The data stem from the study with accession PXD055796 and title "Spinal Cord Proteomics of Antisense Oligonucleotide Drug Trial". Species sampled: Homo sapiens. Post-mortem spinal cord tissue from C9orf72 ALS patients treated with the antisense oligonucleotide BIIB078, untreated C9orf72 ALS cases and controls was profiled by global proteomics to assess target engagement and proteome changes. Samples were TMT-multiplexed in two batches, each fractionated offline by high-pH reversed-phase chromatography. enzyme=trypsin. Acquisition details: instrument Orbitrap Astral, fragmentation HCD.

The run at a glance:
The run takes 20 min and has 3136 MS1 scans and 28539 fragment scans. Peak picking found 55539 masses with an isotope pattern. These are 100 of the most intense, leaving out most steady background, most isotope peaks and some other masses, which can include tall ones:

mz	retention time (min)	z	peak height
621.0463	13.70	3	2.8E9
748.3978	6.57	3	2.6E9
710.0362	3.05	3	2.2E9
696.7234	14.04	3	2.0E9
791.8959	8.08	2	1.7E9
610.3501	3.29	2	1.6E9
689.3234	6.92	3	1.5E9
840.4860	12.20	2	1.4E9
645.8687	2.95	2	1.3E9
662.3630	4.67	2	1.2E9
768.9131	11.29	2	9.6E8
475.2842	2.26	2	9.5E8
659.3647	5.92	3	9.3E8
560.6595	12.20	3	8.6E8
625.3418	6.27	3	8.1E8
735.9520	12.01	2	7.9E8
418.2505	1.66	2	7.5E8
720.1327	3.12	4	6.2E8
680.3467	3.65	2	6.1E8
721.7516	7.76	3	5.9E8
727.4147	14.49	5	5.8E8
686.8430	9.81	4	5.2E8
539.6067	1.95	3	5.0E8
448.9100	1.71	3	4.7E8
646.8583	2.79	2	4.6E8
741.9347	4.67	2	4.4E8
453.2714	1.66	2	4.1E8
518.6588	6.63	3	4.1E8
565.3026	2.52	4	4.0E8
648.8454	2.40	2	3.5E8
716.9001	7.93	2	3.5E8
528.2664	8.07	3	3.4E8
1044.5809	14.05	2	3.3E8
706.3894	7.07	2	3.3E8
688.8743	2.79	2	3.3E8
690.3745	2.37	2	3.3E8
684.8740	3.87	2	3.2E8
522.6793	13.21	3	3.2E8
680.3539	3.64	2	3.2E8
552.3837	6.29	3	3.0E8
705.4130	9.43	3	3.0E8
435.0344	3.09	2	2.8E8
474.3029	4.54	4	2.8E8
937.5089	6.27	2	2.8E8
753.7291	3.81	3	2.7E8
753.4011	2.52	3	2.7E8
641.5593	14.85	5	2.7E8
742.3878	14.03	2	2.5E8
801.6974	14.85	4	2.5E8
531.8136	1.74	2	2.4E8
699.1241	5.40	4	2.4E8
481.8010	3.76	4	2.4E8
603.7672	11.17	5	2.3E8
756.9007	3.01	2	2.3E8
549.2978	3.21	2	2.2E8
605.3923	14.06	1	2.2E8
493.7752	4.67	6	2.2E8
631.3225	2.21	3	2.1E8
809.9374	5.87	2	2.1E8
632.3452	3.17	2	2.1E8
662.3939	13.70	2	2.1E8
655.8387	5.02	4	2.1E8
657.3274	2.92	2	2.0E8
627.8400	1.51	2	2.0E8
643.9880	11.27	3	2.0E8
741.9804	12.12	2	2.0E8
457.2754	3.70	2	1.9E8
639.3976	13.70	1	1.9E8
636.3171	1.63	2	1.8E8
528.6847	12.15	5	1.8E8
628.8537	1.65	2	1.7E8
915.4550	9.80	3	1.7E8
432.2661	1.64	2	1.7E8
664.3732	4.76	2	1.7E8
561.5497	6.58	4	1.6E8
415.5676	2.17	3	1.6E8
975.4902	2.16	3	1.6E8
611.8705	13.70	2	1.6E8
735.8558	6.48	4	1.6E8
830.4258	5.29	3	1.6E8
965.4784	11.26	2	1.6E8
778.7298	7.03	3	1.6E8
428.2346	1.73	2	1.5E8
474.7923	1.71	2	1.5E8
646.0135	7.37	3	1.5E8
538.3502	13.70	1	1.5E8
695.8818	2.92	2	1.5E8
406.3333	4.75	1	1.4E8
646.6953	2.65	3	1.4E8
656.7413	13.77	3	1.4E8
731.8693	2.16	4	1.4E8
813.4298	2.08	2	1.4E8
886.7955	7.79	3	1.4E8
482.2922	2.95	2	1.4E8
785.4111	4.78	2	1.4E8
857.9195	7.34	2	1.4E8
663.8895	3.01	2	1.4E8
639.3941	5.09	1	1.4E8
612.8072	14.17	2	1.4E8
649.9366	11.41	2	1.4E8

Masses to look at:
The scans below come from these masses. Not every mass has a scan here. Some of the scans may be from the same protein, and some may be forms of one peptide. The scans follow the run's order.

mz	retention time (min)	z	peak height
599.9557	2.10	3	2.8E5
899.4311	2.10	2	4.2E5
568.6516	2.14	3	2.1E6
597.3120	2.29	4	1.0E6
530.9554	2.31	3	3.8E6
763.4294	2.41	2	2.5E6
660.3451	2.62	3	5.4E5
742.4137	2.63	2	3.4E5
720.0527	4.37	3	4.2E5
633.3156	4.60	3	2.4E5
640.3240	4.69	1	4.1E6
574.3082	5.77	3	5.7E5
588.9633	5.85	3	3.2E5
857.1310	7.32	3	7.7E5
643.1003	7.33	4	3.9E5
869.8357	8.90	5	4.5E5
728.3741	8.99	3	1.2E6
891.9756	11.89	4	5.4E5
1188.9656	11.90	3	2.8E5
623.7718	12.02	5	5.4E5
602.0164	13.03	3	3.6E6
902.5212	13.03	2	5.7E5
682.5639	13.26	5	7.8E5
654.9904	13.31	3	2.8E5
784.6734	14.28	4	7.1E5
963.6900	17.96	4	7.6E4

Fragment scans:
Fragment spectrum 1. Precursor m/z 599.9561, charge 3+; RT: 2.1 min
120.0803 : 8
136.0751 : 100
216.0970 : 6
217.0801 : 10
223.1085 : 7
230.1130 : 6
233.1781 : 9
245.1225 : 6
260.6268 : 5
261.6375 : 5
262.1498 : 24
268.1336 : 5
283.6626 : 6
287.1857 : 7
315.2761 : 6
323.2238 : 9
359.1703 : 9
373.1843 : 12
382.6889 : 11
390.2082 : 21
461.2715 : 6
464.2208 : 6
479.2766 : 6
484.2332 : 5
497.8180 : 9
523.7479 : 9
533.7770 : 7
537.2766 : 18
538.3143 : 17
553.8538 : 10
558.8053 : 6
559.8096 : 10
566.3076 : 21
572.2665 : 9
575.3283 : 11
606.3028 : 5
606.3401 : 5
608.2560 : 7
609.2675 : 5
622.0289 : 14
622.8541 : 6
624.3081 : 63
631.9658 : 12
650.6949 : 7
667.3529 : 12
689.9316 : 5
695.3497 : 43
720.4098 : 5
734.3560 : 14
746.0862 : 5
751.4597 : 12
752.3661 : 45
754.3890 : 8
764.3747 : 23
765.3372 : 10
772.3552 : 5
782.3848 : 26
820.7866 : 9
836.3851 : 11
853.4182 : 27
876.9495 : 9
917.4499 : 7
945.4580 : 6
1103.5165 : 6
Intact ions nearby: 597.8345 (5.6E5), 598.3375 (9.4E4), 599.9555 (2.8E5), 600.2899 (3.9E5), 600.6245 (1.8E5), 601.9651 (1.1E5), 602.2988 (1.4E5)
Ions assigned: y2 = 262.1498; y3 = 390.2082; y4 = 537.2766; y5 = 624.3081; y6 = 752.3661; y7 = 853.4182; y9 = 1103.5165; b2 = 479.2766; b3 = 566.3076; b4 = 695.3497; b5 = 782.3848; y2-NH3 = 245.1225; y3-NH3 = 373.1843; y4-NH3++ = 260.6268; y5-H2O = 606.3028; y6-H2O = 734.3560; y7-NH3 = 836.3851; b2-H2O = 461.2715; b5-H2O = 764.3747; a3 = 538.3143; a4 = 667.3529; a5 = 754.3890; int(QS) = 216.0970; int(SE) = 217.0801; int(TQ) = 230.1130; Imm-F = 120.0803; Imm-Y = 136.0751
Shortlist: {"[TMTpro]-SSSESYTQSFQSR": "secure, 99%"}
Source protein: Phosphatidylinositol 4-kinase type 2-alpha (PI4K2A, Q9BTU6)

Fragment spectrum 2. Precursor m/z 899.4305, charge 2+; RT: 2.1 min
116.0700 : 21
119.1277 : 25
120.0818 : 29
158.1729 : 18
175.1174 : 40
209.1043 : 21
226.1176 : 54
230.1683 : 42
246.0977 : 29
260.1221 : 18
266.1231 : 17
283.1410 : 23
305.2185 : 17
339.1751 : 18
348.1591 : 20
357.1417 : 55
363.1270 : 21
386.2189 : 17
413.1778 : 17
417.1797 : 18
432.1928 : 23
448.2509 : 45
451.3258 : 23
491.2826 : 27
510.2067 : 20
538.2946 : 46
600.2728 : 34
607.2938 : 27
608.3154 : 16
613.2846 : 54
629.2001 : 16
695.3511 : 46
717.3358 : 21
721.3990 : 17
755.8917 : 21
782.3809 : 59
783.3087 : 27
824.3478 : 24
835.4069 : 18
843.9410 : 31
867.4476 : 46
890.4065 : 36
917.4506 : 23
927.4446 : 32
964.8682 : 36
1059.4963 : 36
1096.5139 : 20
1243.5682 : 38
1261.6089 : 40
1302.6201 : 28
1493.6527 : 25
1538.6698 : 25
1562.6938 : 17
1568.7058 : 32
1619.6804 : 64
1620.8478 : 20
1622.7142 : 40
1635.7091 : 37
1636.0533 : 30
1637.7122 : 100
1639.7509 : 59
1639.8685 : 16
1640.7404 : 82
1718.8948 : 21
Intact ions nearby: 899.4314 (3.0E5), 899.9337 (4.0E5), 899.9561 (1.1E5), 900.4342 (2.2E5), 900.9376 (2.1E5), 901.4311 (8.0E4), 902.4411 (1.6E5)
Ions assigned: y1 = 175.1174; b4 = 695.3511; b5 = 782.3809; b9 = 1261.6089; y5-NH3 = 607.2938; y7-H2O = 835.4069; b6-H2O = 927.4446; b9-H2O = 1243.5682; Imm-F = 120.0818
Shortlist: {"[TMTpro]-SSSESYTQSFQSR": "probable, 90%"}
Source protein: Phosphatidylinositol 4-kinase type 2-alpha (PI4K2A, Q9BTU6)

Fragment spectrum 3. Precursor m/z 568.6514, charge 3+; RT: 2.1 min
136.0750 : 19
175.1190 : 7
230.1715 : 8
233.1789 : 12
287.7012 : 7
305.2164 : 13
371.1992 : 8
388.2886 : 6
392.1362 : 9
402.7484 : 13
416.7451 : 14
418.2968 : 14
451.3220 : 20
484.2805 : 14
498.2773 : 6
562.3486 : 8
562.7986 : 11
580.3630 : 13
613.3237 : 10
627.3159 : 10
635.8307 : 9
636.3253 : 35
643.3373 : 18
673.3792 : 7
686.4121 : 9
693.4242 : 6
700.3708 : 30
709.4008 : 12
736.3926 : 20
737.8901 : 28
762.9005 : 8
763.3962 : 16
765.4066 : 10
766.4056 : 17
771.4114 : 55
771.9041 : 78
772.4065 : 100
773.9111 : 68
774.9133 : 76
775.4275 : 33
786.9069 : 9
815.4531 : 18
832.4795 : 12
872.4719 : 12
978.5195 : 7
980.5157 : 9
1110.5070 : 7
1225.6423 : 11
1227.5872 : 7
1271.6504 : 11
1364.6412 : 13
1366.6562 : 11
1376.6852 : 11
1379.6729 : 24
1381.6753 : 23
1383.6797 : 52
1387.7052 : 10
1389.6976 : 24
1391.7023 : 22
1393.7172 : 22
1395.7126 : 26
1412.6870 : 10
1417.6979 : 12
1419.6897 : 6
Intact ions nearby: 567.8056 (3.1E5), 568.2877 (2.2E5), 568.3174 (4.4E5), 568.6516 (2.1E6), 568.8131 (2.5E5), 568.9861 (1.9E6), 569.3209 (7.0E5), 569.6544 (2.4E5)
Ions assigned: y1 = 451.3220; y2 = 580.3630; y3 = 709.4008; y4 = 872.4719; b1 = 418.2968; b2++ = 287.7012; b4 = 832.4795; b4++ = 416.7451; b5++ = 498.2773; b6++ = 562.7986; b7++ = 627.3159; y2-H2O = 562.3486; b3-NH3 = 686.4121; b4-NH3 = 815.4531; b5-NH3 = 978.5195; Imm-Y = 136.0750; whole tag = 305.2164
Shortlist: {"[TMTpro]-IREEYEEK[TMTpro]": "secure, 99%"}
Source protein: GTPase IMAP family member 4 (GIMAP4, Q9NUV9)

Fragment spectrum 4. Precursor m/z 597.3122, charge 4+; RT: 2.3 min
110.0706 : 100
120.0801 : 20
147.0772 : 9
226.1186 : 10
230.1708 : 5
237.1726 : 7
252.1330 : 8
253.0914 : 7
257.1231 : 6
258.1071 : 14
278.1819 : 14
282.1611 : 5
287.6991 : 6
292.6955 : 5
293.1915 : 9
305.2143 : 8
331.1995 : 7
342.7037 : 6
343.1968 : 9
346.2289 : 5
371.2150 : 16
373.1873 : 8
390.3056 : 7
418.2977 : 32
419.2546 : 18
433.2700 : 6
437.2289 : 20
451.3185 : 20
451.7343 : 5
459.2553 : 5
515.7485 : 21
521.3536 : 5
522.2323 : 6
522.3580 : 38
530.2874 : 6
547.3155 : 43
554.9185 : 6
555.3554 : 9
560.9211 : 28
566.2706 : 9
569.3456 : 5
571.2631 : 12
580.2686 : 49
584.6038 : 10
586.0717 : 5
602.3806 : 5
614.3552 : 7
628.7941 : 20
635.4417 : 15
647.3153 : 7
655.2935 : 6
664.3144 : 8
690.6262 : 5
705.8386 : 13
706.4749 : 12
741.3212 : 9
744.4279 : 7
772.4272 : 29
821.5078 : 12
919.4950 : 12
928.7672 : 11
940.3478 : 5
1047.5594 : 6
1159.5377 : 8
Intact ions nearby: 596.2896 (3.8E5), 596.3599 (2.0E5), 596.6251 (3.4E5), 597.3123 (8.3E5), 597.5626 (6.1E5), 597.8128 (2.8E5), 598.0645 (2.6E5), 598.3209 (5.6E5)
Ions assigned: y1 = 451.3185; y2 = 522.3580; y3 = 635.4417; y4 = 706.4749; y5 = 821.5078; y9++ = 614.3552; b1 = 418.2977; b2 = 555.3554; b2++ = 278.1819; b3++ = 342.7037; b4++ = 371.2150; b6++ = 515.7485; b7 = 1159.5377; b7++ = 580.2686; b8++ = 628.7941; b9++ = 664.3144; b12+++ = 560.9211; b13+++ = 584.6038; b7-H2O++ = 571.2631; b10-H2O++ = 705.8386; a1 = 390.3056; int(HN[Deamidated]) = 253.0914; int(PATHN[Deamidated]) = 522.2323; Imm-H = 110.0706; whole tag = 305.2143
Shortlist: {"[TMTpro]-IHEGC[Carbamidomethyl]EEPATHN[Deamidated]ALAK[TMTpro]": "secure, 99%"}
Source protein: Clathrin heavy chain 1 (CLTC, Q00610)

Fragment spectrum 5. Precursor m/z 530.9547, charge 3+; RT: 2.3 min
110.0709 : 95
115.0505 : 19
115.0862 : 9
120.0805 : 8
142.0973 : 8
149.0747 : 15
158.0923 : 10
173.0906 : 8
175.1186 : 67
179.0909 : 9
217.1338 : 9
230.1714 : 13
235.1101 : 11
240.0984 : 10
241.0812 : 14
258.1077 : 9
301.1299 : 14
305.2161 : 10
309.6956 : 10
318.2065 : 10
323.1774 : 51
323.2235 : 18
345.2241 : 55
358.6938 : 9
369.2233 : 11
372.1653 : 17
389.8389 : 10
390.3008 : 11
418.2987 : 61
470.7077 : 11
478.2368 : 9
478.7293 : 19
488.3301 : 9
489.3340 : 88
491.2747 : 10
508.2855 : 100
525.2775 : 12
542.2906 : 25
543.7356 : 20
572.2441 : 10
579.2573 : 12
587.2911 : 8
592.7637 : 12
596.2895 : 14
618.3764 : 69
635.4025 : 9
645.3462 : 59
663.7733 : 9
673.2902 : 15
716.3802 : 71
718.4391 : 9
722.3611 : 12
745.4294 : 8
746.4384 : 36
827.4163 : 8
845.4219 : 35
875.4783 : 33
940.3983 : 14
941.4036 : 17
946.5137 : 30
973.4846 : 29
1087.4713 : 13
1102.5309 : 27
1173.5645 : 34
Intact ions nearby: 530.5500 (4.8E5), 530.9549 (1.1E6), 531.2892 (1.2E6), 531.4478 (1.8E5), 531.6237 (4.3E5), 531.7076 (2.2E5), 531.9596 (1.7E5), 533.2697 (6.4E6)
Ions assigned: y1 = 175.1186; y3 = 345.2241; y4 = 508.2855; y5 = 645.3462; y5++ = 323.1774; y6 = 716.3802; y6++ = 358.6938; y7 = 845.4219; y8 = 973.4846; y9 = 1102.5309; y10 = 1173.5645; y10++ = 587.2911; b1 = 418.2987; b2 = 489.3340; b3 = 618.3764; b4 = 746.4384; b5 = 875.4783; b6 = 946.5137; b7++ = 542.2906; y1-NH3 = 158.0923; y7-H2O = 827.4163; y8-H2O++ = 478.2368; y8-NH3++ = 478.7293; a1 = 390.3008; a4 = 718.4391; prec-NH3+++ = 525.2775; int(EQ-H2O) = 240.0984; int(EQ) = 258.1077; int(HY) = 301.1299; int(AHY) = 372.1653; Imm-H = 110.0709; whole tag = 305.2161
Shortlist: {"[TMTpro]-LAEQEAHYAVR": "secure, 99%"}
Source protein: GTPase IMAP family member 4 (GIMAP4, Q9NUV9)

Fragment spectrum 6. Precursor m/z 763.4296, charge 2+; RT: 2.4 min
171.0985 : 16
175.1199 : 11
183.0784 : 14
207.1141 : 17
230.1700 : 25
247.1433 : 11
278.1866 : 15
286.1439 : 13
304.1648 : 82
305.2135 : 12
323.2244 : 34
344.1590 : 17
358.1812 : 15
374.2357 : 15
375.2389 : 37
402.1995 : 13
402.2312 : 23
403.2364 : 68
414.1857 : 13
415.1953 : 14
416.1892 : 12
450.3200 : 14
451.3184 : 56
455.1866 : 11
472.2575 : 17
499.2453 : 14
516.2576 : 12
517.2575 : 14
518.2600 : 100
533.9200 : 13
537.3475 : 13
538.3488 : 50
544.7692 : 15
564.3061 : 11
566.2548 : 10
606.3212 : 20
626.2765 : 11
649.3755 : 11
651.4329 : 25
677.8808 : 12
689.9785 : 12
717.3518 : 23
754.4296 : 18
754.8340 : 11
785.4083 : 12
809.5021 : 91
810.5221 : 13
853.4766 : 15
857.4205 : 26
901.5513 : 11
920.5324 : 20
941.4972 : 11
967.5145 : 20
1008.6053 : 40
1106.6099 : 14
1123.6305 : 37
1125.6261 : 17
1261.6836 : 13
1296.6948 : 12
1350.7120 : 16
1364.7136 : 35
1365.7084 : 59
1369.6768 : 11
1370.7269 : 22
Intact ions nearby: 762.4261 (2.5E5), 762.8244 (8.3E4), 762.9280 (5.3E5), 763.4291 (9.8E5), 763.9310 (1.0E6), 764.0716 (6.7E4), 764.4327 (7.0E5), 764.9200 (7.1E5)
Ions assigned: -
Shortlist: no peptide assigned

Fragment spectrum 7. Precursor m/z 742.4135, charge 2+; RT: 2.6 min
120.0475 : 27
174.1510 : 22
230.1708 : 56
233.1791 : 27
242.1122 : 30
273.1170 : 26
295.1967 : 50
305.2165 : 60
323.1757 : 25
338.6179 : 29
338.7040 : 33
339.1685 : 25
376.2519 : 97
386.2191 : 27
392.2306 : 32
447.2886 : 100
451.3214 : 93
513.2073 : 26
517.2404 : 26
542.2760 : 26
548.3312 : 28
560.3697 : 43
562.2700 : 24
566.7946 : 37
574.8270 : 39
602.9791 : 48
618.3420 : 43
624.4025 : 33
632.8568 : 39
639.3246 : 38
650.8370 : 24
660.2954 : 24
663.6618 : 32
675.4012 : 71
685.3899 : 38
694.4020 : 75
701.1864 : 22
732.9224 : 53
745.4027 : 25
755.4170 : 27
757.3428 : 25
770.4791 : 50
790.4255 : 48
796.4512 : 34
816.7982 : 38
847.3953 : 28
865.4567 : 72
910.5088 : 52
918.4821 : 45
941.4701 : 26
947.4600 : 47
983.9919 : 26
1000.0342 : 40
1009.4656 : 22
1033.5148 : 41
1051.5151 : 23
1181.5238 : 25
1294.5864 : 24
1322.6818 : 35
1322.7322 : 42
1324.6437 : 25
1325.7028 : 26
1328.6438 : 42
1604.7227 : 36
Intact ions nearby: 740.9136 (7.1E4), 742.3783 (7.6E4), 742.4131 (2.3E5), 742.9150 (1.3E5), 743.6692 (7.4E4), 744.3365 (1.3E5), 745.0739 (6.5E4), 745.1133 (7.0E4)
Ions assigned: y1 = 451.3214; y3 = 694.4020; b1 = 376.2519; b2 = 447.2886; b3 = 560.3697; b4 = 675.4012; b5 = 790.4255; b6 = 918.4821; b7 = 1033.5148; y2-H2O = 548.3312; whole tag = 305.2165
Shortlist: {"[TMTpro]-AALDDQDK[TMTpro]": "secure, 99%"}
Source protein: FYVE and coiled-coil domain-containing protein 1 (FYCO1, Q9BQS8)

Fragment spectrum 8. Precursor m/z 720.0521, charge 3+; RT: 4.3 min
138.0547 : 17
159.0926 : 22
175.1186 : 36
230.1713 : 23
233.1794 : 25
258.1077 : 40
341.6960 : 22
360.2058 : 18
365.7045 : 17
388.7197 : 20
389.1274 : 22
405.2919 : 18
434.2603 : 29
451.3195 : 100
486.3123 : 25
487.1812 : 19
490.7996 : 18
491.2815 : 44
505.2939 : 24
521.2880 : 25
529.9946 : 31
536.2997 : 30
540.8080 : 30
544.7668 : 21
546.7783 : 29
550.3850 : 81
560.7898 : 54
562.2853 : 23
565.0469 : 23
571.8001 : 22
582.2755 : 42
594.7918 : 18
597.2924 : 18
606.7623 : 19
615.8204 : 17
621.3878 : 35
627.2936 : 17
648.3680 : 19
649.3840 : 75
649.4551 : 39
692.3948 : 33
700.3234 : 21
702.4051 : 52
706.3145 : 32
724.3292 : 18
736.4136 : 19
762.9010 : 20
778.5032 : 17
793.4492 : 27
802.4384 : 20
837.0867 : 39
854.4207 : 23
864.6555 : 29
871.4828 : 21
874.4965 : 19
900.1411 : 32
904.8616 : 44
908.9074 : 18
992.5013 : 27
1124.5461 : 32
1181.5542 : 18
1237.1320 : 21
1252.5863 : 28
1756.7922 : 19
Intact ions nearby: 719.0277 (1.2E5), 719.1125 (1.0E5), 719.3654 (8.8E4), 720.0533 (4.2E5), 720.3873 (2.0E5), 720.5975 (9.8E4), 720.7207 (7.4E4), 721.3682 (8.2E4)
Ions assigned: y1 = 451.3195; y2 = 550.3850; y3 = 649.4551; y4 = 778.5032; b3 = 536.2997; b4 = 649.3840; b5 = 736.4136; b6 = 793.4492; b9 = 1124.5461; b10 = 1181.5542; b11 = 1252.5863; a4 = 621.3878; int(GTDD) = 389.1274
Shortlist: {"[TMTpro]-GSSLSGTDDGAQEVVK[TMTpro]": "secure, 99%"}
Source protein: Brefeldin A-inhibited guanine nucleotide-exchange protein 2 (ARFGEF2, Q9Y6D5)

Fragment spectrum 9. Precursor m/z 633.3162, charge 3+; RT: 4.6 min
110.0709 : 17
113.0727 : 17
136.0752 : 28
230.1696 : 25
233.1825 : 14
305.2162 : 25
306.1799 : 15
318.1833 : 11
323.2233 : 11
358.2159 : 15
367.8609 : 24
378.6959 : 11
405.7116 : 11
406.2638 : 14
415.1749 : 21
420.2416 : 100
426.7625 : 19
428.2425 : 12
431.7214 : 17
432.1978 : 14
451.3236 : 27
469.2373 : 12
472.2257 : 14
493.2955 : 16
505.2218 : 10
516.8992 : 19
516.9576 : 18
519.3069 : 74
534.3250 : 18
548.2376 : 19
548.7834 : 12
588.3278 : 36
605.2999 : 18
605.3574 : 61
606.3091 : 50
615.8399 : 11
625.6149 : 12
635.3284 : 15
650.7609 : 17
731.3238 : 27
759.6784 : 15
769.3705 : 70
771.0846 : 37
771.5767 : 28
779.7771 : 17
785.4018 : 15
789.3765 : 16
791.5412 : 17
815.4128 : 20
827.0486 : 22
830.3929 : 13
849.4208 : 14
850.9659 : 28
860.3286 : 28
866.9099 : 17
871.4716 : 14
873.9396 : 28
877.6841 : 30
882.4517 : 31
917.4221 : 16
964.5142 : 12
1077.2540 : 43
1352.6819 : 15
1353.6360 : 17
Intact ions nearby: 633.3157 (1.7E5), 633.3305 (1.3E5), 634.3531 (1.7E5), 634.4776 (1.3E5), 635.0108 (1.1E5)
Ions assigned: y3 = 432.1978; y6 = 731.3238; y7 = 830.3929; y8 = 917.4221; b3 = 606.3091; b4 = 769.3705; b5 = 882.4517; y3-NH3 = 415.1749; a1 = 406.2638; Imm-Y = 136.0752; whole tag = 305.2162
Shortlist: {"[TMTpro]-EGDYIVSVNGQPC[Carbamidomethyl]R": "probable, 95%"}
Source protein: Rhophilin-1 (RHPN1, Q8TCX5)

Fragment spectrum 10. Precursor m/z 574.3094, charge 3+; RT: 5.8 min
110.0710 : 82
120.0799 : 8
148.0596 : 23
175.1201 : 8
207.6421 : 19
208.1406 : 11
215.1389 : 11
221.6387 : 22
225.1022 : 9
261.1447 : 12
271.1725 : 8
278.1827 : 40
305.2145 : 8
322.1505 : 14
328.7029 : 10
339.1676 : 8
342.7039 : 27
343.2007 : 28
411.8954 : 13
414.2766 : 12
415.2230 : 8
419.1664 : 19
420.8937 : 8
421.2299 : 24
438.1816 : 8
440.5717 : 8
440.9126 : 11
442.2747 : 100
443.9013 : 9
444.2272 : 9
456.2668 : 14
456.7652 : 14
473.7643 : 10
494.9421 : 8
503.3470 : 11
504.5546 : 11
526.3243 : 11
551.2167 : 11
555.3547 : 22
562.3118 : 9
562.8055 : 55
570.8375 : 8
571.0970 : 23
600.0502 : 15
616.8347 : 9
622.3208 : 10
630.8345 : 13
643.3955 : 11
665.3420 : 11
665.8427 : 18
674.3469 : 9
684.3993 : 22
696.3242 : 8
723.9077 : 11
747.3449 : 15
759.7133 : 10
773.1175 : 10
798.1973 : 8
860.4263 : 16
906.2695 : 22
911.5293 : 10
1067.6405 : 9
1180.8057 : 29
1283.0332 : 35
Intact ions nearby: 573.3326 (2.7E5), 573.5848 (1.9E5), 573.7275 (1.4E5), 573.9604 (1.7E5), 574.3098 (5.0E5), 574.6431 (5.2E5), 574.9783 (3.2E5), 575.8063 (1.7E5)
Ions assigned: y1 = 148.0596; y2 = 261.1447; b1 = 442.2747; b1++ = 221.6387; b2 = 555.3547; b2++ = 278.1827; b3 = 684.3993; b3++ = 342.7039; b5 = 911.5293; b5++ = 456.2668; b7++ = 562.3118; b8++ = 630.8345; b9++ = 674.3469; b8-NH3++ = 622.3208; b9-H2O++ = 665.3420; b9-NH3++ = 665.8427; a1 = 414.2766; Imm-H = 110.0710; whole tag = 305.2145; b5++ isotope = 456.7652
Shortlist: {"[TMTpro]-HLEINPDHSIIE": "secure, 99%"}
Source protein: Heat shock protein HSP 90-alpha (HSP90AA1, P07900)

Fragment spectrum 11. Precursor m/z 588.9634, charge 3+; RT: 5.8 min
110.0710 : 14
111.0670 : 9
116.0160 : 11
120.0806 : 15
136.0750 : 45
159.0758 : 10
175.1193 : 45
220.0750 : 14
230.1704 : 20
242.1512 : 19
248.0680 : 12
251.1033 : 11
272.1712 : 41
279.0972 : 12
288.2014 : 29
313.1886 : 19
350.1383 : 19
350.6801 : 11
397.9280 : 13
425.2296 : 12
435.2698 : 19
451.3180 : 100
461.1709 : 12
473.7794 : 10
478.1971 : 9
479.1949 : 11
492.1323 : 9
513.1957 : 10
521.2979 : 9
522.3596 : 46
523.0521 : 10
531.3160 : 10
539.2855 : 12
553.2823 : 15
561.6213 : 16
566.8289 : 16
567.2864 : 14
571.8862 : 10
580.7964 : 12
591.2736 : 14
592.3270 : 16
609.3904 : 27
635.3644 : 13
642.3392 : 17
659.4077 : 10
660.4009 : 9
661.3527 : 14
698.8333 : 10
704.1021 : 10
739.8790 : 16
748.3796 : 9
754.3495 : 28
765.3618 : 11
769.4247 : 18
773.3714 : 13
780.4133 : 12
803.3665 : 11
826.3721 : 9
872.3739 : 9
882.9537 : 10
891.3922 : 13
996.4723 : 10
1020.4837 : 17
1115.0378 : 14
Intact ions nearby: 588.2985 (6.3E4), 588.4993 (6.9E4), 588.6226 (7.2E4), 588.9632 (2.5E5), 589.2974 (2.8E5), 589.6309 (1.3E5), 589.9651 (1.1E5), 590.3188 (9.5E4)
Ions assigned: y1 = 451.3180; y2 = 522.3596; y3 = 609.3904; y4 = 769.4247; b2 = 242.1512; b3 = 313.1886; b5 = 591.2736; b6 = 754.3495; b8 = 996.4723; prec++ = 882.9537; int(AYD) = 350.1383; int(QAYD) = 478.1971; Imm-Y = 136.0750
Shortlist: {"IQAYDYLEC[Carbamidomethyl]SAK[TMTpro]": "secure, 99%"}
Source protein: Rho-related GTP-binding protein RhoB (RHOB, P62745)

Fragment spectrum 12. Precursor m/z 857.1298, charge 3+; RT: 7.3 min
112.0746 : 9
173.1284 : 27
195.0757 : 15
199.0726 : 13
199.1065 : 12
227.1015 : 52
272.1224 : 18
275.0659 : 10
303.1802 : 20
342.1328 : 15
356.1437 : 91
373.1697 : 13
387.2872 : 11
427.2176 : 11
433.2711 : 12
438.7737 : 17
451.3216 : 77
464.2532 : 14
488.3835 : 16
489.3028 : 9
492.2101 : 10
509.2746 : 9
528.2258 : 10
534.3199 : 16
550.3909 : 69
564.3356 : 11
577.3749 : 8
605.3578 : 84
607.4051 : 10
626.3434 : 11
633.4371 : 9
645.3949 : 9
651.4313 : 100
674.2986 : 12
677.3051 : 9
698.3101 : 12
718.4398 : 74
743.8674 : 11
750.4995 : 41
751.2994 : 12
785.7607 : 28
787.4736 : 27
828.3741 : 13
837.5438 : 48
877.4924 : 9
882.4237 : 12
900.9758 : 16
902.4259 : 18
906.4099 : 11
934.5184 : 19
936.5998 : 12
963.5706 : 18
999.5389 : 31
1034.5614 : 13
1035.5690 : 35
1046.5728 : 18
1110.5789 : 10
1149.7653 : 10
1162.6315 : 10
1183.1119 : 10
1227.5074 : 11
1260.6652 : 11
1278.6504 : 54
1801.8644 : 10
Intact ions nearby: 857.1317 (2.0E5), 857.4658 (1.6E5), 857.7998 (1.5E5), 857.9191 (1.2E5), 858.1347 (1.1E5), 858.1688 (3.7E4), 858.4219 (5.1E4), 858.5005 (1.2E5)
Ions assigned: y1 = 451.3216; y2 = 550.3909; y3 = 651.4313; y4 = 750.4995; y5 = 837.5438; y6 = 936.5998; b1 = 433.2711; b2 = 534.3199; b3 = 605.3578; b4 = 718.4398; b6 = 934.5184; b7 = 1035.5690; b9 = 1278.6504; y3-H2O = 633.4371; b5-H2O = 787.4736; b14-H2O = 1801.8644; int(PE-CO) = 199.1065; int(PE) = 227.1015; int(PEE) = 356.1437
Shortlist: {"[TMTpro]-QTALSETQDPEEVSVTVK[TMTpro]": "secure, 99%"}
Source protein: Clathrin heavy chain 1 (CLTC, Q00610)

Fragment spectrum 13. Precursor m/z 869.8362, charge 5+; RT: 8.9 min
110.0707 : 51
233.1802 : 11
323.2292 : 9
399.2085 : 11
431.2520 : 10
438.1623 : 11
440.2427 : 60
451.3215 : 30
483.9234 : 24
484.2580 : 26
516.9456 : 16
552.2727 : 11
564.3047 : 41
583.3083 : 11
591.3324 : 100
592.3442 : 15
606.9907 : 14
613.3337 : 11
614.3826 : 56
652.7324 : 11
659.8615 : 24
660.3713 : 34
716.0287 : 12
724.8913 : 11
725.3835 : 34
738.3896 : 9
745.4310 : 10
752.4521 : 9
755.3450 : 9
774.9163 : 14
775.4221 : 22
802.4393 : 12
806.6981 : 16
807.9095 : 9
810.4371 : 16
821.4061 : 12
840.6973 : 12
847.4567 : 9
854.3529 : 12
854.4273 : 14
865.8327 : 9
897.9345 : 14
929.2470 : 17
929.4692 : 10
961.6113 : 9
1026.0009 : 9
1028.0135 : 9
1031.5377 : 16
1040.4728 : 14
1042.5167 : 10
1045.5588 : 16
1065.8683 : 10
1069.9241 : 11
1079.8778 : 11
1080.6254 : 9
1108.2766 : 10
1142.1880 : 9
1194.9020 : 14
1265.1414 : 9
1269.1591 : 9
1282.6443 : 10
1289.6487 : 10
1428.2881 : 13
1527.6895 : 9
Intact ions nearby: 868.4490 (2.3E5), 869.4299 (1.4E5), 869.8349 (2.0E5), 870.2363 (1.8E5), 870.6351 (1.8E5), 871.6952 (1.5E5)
Ions assigned: y1 = 451.3215; y2 = 614.3826; y3 = 745.4310; y4 = 802.4393; y11+++ = 552.2727; b5++ = 591.3324; b6++ = 659.8615; b6+++ = 440.2427; b7++ = 725.3835; b7+++ = 483.9234; b8++ = 774.9163; b8+++ = 516.9456; b9++ = 810.4371; b10+++ = 564.3047; b11+++ = 606.9907; b13++ = 1031.5377; b17+++ = 821.4061; y15-H2O++ = 1026.0009; Imm-H = 110.0707; b7+++ isotope = 484.2580; b8++ isotope = 775.4221
Shortlist: {"[TMTpro]-K[TMTpro]EDAEHMVAAQQDTLDADIHIETEDQGMYK[TMTpro] selected as M+1": "probable, 90%"}
Source protein: Brefeldin A-inhibited guanine nucleotide-exchange protein 2 (ARFGEF2, Q9Y6D5)

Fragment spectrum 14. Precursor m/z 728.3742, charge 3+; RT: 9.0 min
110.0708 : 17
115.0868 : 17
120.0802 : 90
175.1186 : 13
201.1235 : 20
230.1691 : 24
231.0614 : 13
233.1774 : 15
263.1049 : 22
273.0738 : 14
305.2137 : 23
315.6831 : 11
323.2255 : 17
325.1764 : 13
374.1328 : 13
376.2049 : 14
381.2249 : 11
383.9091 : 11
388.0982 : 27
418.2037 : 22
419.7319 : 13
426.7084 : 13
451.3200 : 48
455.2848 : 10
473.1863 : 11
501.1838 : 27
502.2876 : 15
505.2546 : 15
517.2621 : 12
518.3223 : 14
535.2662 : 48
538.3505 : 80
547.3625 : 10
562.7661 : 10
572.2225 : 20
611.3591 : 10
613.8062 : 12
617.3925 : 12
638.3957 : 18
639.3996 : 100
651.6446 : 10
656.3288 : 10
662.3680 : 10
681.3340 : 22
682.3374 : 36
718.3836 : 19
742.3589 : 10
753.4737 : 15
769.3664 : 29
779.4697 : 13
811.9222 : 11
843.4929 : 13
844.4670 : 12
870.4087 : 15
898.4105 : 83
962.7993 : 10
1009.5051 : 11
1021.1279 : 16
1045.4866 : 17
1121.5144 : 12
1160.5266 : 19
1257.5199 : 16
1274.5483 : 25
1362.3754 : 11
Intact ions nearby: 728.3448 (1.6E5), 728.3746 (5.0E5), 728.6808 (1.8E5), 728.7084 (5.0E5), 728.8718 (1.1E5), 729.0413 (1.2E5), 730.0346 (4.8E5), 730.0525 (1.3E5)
Ions assigned: y1 = 451.3200; y2 = 538.3505; y3 = 639.3996; b2 = 535.2662; b3 = 682.3374; b4 = 769.3664; b5 = 898.4105; b6 = 1045.4866; b2-H2O = 517.2621; b8-H2O = 1257.5199; int(DN[Deamidated]) = 231.0614; int(DF) = 263.1049; Imm-F = 120.0802; whole tag = 305.2137
Shortlist: {"[TMTpro]-DDFSEFDN[Deamidated]LRTSK[TMTpro]": "favoured, 75%", "[TMTpro]-DDFSEFDNLRTSK[TMTpro] selected as M+1": "outside chance, 10%"}
Source protein: Epsin-2 (EPN2, O95208)

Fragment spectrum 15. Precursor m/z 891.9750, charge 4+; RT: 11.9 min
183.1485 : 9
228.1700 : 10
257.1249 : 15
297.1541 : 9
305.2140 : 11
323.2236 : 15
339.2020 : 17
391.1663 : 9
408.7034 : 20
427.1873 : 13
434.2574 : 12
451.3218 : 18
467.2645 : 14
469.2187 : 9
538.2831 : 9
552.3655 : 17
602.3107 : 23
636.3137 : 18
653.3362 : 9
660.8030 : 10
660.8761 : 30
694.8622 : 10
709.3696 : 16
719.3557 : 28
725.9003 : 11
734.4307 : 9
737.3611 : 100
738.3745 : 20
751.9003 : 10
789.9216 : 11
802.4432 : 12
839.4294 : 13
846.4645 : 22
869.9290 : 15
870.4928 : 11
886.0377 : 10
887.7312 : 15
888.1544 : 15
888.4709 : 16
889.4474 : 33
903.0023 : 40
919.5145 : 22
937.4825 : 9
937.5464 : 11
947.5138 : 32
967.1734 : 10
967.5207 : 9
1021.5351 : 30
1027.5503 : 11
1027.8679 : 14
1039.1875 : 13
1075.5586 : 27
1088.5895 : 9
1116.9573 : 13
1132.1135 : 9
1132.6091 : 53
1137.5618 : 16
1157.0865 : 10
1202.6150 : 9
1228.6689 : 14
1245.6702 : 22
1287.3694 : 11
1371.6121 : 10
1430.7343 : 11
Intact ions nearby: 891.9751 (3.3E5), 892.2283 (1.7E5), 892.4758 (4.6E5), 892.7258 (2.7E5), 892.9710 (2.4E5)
Ions assigned: y1 = 451.3218; y2 = 552.3655; y8++ = 660.8761; y10++ = 789.9216; y11++ = 846.4645; y12++ = 903.0023; y13++ = 967.5207; y15++ = 1088.5895; y16++ = 1132.1135; y18++ = 1245.6702; b1 = 434.2574; b3 = 636.3137; b4 = 737.3611; b7 = 1075.5586; y5-H2O = 919.5145; b4-H2O = 719.3557; a4 = 709.3696; prec-NH3++++ = 887.7312; int(QQ) = 257.1249; int(PLQ) = 339.2020; whole tag = 305.2140
Shortlist: {"[TMTpro]-ESDTPLQQVSIEEILEEQRVEQQTK[TMTpro]": "secure, 99%"}
Source protein: U6 snRNA-associated Sm-like protein LSm1 (LSM1, O15116)

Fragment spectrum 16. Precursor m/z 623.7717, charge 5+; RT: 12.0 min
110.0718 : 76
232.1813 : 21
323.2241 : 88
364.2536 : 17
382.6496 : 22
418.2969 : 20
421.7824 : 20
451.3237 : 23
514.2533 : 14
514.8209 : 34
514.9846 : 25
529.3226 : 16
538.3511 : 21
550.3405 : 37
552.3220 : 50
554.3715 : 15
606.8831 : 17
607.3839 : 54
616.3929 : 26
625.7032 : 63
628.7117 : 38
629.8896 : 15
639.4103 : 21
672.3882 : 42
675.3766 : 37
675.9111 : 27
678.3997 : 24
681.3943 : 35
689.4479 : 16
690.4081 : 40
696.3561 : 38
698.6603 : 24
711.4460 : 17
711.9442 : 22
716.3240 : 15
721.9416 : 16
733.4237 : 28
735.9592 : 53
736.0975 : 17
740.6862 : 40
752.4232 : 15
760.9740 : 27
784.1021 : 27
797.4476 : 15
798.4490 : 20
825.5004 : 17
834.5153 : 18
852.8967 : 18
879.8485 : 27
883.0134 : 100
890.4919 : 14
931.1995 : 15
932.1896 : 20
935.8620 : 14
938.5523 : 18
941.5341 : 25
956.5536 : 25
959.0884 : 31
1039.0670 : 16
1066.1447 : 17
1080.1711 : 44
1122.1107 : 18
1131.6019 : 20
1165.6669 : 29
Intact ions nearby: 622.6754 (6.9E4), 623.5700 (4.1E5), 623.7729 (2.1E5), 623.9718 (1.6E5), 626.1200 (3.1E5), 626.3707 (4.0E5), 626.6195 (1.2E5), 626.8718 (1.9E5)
Ions assigned: -
Shortlist: none found

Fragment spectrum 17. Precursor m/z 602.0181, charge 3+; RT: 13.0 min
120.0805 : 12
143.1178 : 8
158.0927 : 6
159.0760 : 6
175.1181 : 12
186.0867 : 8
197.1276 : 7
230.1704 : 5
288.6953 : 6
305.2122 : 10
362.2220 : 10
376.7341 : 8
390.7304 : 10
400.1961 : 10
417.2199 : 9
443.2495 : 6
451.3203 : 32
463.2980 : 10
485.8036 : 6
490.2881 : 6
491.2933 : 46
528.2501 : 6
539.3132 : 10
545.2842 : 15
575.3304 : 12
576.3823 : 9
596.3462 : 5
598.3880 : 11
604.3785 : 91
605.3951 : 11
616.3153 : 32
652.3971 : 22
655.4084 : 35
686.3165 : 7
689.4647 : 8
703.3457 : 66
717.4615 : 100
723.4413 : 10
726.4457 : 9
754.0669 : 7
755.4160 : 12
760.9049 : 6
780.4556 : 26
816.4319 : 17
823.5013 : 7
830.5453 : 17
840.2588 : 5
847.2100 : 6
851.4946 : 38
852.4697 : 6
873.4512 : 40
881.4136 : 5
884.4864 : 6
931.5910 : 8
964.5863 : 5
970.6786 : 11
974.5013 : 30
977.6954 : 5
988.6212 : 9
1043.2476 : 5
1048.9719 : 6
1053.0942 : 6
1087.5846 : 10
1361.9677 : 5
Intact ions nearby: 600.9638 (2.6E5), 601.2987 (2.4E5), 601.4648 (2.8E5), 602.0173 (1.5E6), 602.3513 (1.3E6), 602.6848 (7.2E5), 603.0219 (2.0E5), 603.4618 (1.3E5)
Ions assigned: y1 = 175.1181; y3 = 417.2199; y4 = 545.2842; y5 = 616.3153; y6 = 703.3457; y7 = 816.4319; y8 = 873.4512; y9 = 974.5013; y10 = 1087.5846; b1 = 491.2933; b2 = 604.3785; b3 = 717.4615; b4 = 830.5453; b5 = 931.5910; b6 = 988.6212; y1-NH3 = 158.0927; y3-NH3 = 400.1961; y4-NH3 = 528.2501; y6-NH3 = 686.3165; a1 = 463.2980; a2 = 576.3823; a3 = 689.4647; prec-NH3+++ = 596.3462; int(TG) = 159.0760; whole tag = 305.2122
Shortlist: {"[TMTpro]-WLLLTGISAQQNR": "secure, 99%"}
Source protein: Clathrin heavy chain 1 (CLTC, Q00610)

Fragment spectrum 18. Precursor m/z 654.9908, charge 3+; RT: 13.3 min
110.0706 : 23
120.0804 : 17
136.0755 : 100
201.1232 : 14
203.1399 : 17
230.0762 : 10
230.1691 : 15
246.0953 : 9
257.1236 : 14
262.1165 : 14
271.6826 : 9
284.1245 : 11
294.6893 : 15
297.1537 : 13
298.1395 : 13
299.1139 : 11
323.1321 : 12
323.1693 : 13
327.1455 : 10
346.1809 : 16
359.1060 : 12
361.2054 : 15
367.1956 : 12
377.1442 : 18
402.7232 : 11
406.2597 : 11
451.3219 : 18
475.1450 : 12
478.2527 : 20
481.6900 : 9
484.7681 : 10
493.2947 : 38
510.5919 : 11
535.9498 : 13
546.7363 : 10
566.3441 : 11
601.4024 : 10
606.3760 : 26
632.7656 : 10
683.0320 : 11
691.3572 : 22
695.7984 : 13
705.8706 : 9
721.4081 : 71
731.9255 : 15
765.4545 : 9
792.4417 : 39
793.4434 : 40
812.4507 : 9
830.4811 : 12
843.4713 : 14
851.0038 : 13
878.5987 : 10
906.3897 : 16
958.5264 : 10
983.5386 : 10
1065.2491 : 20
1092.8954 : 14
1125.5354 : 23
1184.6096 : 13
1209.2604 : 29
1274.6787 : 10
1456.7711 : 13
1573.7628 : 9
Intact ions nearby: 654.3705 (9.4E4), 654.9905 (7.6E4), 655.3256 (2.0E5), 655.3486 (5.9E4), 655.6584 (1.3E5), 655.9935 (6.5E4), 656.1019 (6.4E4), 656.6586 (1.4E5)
Ions assigned: y2 = 203.1399; b1 = 406.2597; b2 = 493.2947; b3 = 606.3760; b4 = 721.4081; b5 = 792.4417; int(DNF) = 377.1442; Imm-F = 120.0804; Imm-Y = 136.0755
Shortlist: {"[TMTpro]-TSIDAYDNFDNISLA": "favoured, 80%", "another sequence or form": "outside chance, 20%"}
Source protein: Clathrin heavy chain 1 (CLTC, Q00610), if the peptide is right

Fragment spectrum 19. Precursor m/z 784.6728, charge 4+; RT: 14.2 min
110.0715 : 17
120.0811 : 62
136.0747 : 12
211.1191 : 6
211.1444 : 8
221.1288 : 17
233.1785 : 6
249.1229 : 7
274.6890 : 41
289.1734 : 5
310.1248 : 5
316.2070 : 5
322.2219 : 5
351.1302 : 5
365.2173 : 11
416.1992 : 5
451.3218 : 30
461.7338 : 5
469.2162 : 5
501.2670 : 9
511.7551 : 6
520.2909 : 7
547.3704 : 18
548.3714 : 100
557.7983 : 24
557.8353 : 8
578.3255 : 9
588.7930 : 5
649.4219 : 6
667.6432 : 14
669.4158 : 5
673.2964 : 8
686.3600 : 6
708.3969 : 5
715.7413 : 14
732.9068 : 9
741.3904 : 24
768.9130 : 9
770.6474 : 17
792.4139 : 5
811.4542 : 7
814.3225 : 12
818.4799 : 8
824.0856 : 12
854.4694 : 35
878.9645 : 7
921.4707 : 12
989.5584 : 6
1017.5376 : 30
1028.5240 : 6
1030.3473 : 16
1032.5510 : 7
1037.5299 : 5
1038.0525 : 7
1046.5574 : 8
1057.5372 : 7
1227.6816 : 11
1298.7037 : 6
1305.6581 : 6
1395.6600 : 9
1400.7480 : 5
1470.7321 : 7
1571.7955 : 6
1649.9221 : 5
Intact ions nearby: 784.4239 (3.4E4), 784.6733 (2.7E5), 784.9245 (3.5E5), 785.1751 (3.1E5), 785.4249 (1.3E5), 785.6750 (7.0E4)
Ions assigned: y1 = 451.3218; y2 = 548.3714; y2++ = 274.6890; y3 = 649.4219; b2 = 578.3255; b3 = 741.3904; b4 = 854.4694; b5 = 1017.5376; b7 = 1227.6816; b8 = 1298.7037; b10++ = 768.9130; b11 = 1649.9221; b16++ = 1046.5574; y3-H2O++ = 316.2070; y7-NH3++ = 557.7983; y10-H2O++ = 686.3600; b16-H2O++ = 1037.5299; int(PL) = 211.1444; int(FT-CO) = 221.1288; int(FT) = 249.1229; int(PLATH) = 520.2909; Imm-H = 110.0715; Imm-F = 120.0811; Imm-Y = 136.0747
Shortlist: {"[TMTpro]-WSYLYPLATHIPNSGSFTFTPK[TMTpro]": "secure, 99%"}
Source protein: Sushi domain-containing protein 2 (SUSD2, Q9UGT4)

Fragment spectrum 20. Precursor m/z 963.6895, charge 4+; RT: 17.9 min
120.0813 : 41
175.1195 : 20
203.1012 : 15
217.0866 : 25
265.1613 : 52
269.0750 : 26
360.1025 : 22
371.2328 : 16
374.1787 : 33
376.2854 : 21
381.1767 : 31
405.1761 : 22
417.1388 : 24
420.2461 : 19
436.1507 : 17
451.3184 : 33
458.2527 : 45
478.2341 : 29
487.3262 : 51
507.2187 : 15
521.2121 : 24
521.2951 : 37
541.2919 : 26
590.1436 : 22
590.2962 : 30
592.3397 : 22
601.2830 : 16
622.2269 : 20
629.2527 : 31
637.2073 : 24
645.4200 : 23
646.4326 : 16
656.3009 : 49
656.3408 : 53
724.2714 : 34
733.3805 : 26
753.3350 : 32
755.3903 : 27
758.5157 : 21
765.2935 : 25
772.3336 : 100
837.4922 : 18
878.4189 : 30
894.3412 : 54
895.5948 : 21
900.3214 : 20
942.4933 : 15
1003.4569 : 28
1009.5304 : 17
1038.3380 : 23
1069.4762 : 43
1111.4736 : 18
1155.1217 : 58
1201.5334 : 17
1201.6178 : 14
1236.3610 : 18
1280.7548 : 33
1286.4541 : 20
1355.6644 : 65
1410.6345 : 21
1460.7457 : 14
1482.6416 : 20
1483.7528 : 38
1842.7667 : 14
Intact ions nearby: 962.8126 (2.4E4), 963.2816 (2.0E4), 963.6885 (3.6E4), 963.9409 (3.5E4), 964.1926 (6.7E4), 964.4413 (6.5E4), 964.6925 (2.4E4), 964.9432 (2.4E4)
Ions assigned: y1 = 175.1195; y4 = 478.2341; y7 = 765.2935; y8 = 894.3412; y11 = 1201.5334; b4 = 645.4200; b5 = 758.5157; b12-H2O = 1483.7528
Shortlist: {"[TMTpro]-LGLGIDEDDPTADDTSAAVTEEMPPLEGDDDTSR": "uncertain, 60%", "another sequence or form": "uncertain, 40%"}
Source protein: Heat shock protein HSP 90-alpha (HSP90AA1, P07900), if the peptide is right

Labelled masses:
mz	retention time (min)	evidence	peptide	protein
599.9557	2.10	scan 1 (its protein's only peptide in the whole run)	[TMTpro]-SSSESYTQSFQSR	PI4K2A (rests on one peptide)
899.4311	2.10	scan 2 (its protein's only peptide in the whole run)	[TMTpro]-SSSESYTQSFQSR	PI4K2A (rests on one peptide)
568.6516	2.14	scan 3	[TMTpro]-IREEYEEK[TMTpro]	GIMAP4
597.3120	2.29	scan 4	[TMTpro]-IHEGC[Carbamidomethyl]EEPATHN[Deamidated]ALAK[TMTpro]	CLTC
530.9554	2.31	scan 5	[TMTpro]-LAEQEAHYAVR	GIMAP4
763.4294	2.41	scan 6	no label	-
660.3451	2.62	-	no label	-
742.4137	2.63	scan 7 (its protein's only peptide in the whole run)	[TMTpro]-AALDDQDK[TMTpro]	FYCO1 (rests on one peptide)
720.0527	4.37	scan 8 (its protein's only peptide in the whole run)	[TMTpro]-GSSLSGTDDGAQEVVK[TMTpro]	ARFGEF2 (rests on one peptide)
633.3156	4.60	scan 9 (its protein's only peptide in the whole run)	[TMTpro]-EGDYIVSVNGQPC[Carbamidomethyl]R	RHPN1 (rests on one peptide)
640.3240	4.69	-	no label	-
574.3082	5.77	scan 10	[TMTpro]-HLEINPDHSIIE	HSP90AA1
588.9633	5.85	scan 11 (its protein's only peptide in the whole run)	IQAYDYLEC[Carbamidomethyl]SAK[TMTpro]	RHOB (rests on one peptide)
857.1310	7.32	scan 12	[TMTpro]-QTALSETQDPEEVSVTVK[TMTpro]	CLTC
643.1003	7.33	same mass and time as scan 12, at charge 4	[TMTpro]-QTALSETQDPEEVSVTVK[TMTpro]	CLTC
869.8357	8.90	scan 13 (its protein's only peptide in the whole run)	[TMTpro]-K[TMTpro]EDAEHMVAAQQDTLDADIHIETEDQGMYK[TMTpro] selected as M+1	ARFGEF2 (rests on one peptide)
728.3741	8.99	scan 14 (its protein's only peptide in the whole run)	[TMTpro]-DDFSEFDN[Deamidated]LRTSK[TMTpro] (uncertain)	EPN2 (rests on one peptide)
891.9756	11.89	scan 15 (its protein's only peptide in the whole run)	[TMTpro]-ESDTPLQQVSIEEILEEQRVEQQTK[TMTpro]	LSM1 (rests on one peptide)
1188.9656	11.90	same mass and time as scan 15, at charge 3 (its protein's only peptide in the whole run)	[TMTpro]-ESDTPLQQVSIEEILEEQRVEQQTK[TMTpro]	LSM1 (rests on one peptide)
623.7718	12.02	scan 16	no label	-
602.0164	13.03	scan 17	[TMTpro]-WLLLTGISAQQNR	CLTC
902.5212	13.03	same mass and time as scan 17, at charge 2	[TMTpro]-WLLLTGISAQQNR	CLTC
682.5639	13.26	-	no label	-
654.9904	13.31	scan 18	[TMTpro]-TSIDAYDNFDNISLA (uncertain)	CLTC, if the peptide is right
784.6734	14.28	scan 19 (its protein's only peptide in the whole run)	[TMTpro]-WSYLYPLATHIPNSGSFTFTPK[TMTpro]	SUSD2 (rests on one peptide)
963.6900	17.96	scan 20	[TMTpro]-LGLGIDEDDPTADDTSAAVTEEMPPLEGDDDTSR (uncertain)	HSP90AA1, if the peptide is right

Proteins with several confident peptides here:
- Scans 3 and 5: 2 peptides of GTPase IMAP family member 4 (GIMAP4, Q9NUV9). These scans cover residues 255-262 and 283-293 of its 329 residues.
- Scans 4, 12 and 17: 3 peptides of Clathrin heavy chain 1 (CLTC, Q00610). These scans cover residues 164-176, 866-881 and 976-993 of its 1675 residues. Scan 18 may belong here too.
- Scans 8 and 13: 2 peptides of Brefeldin A-inhibited guanine nucleotide-exchange protein 2 (ARFGEF2, Q9Y6D5). These scans cover residues 275-290 and 1575-1604 of its 1785 residues.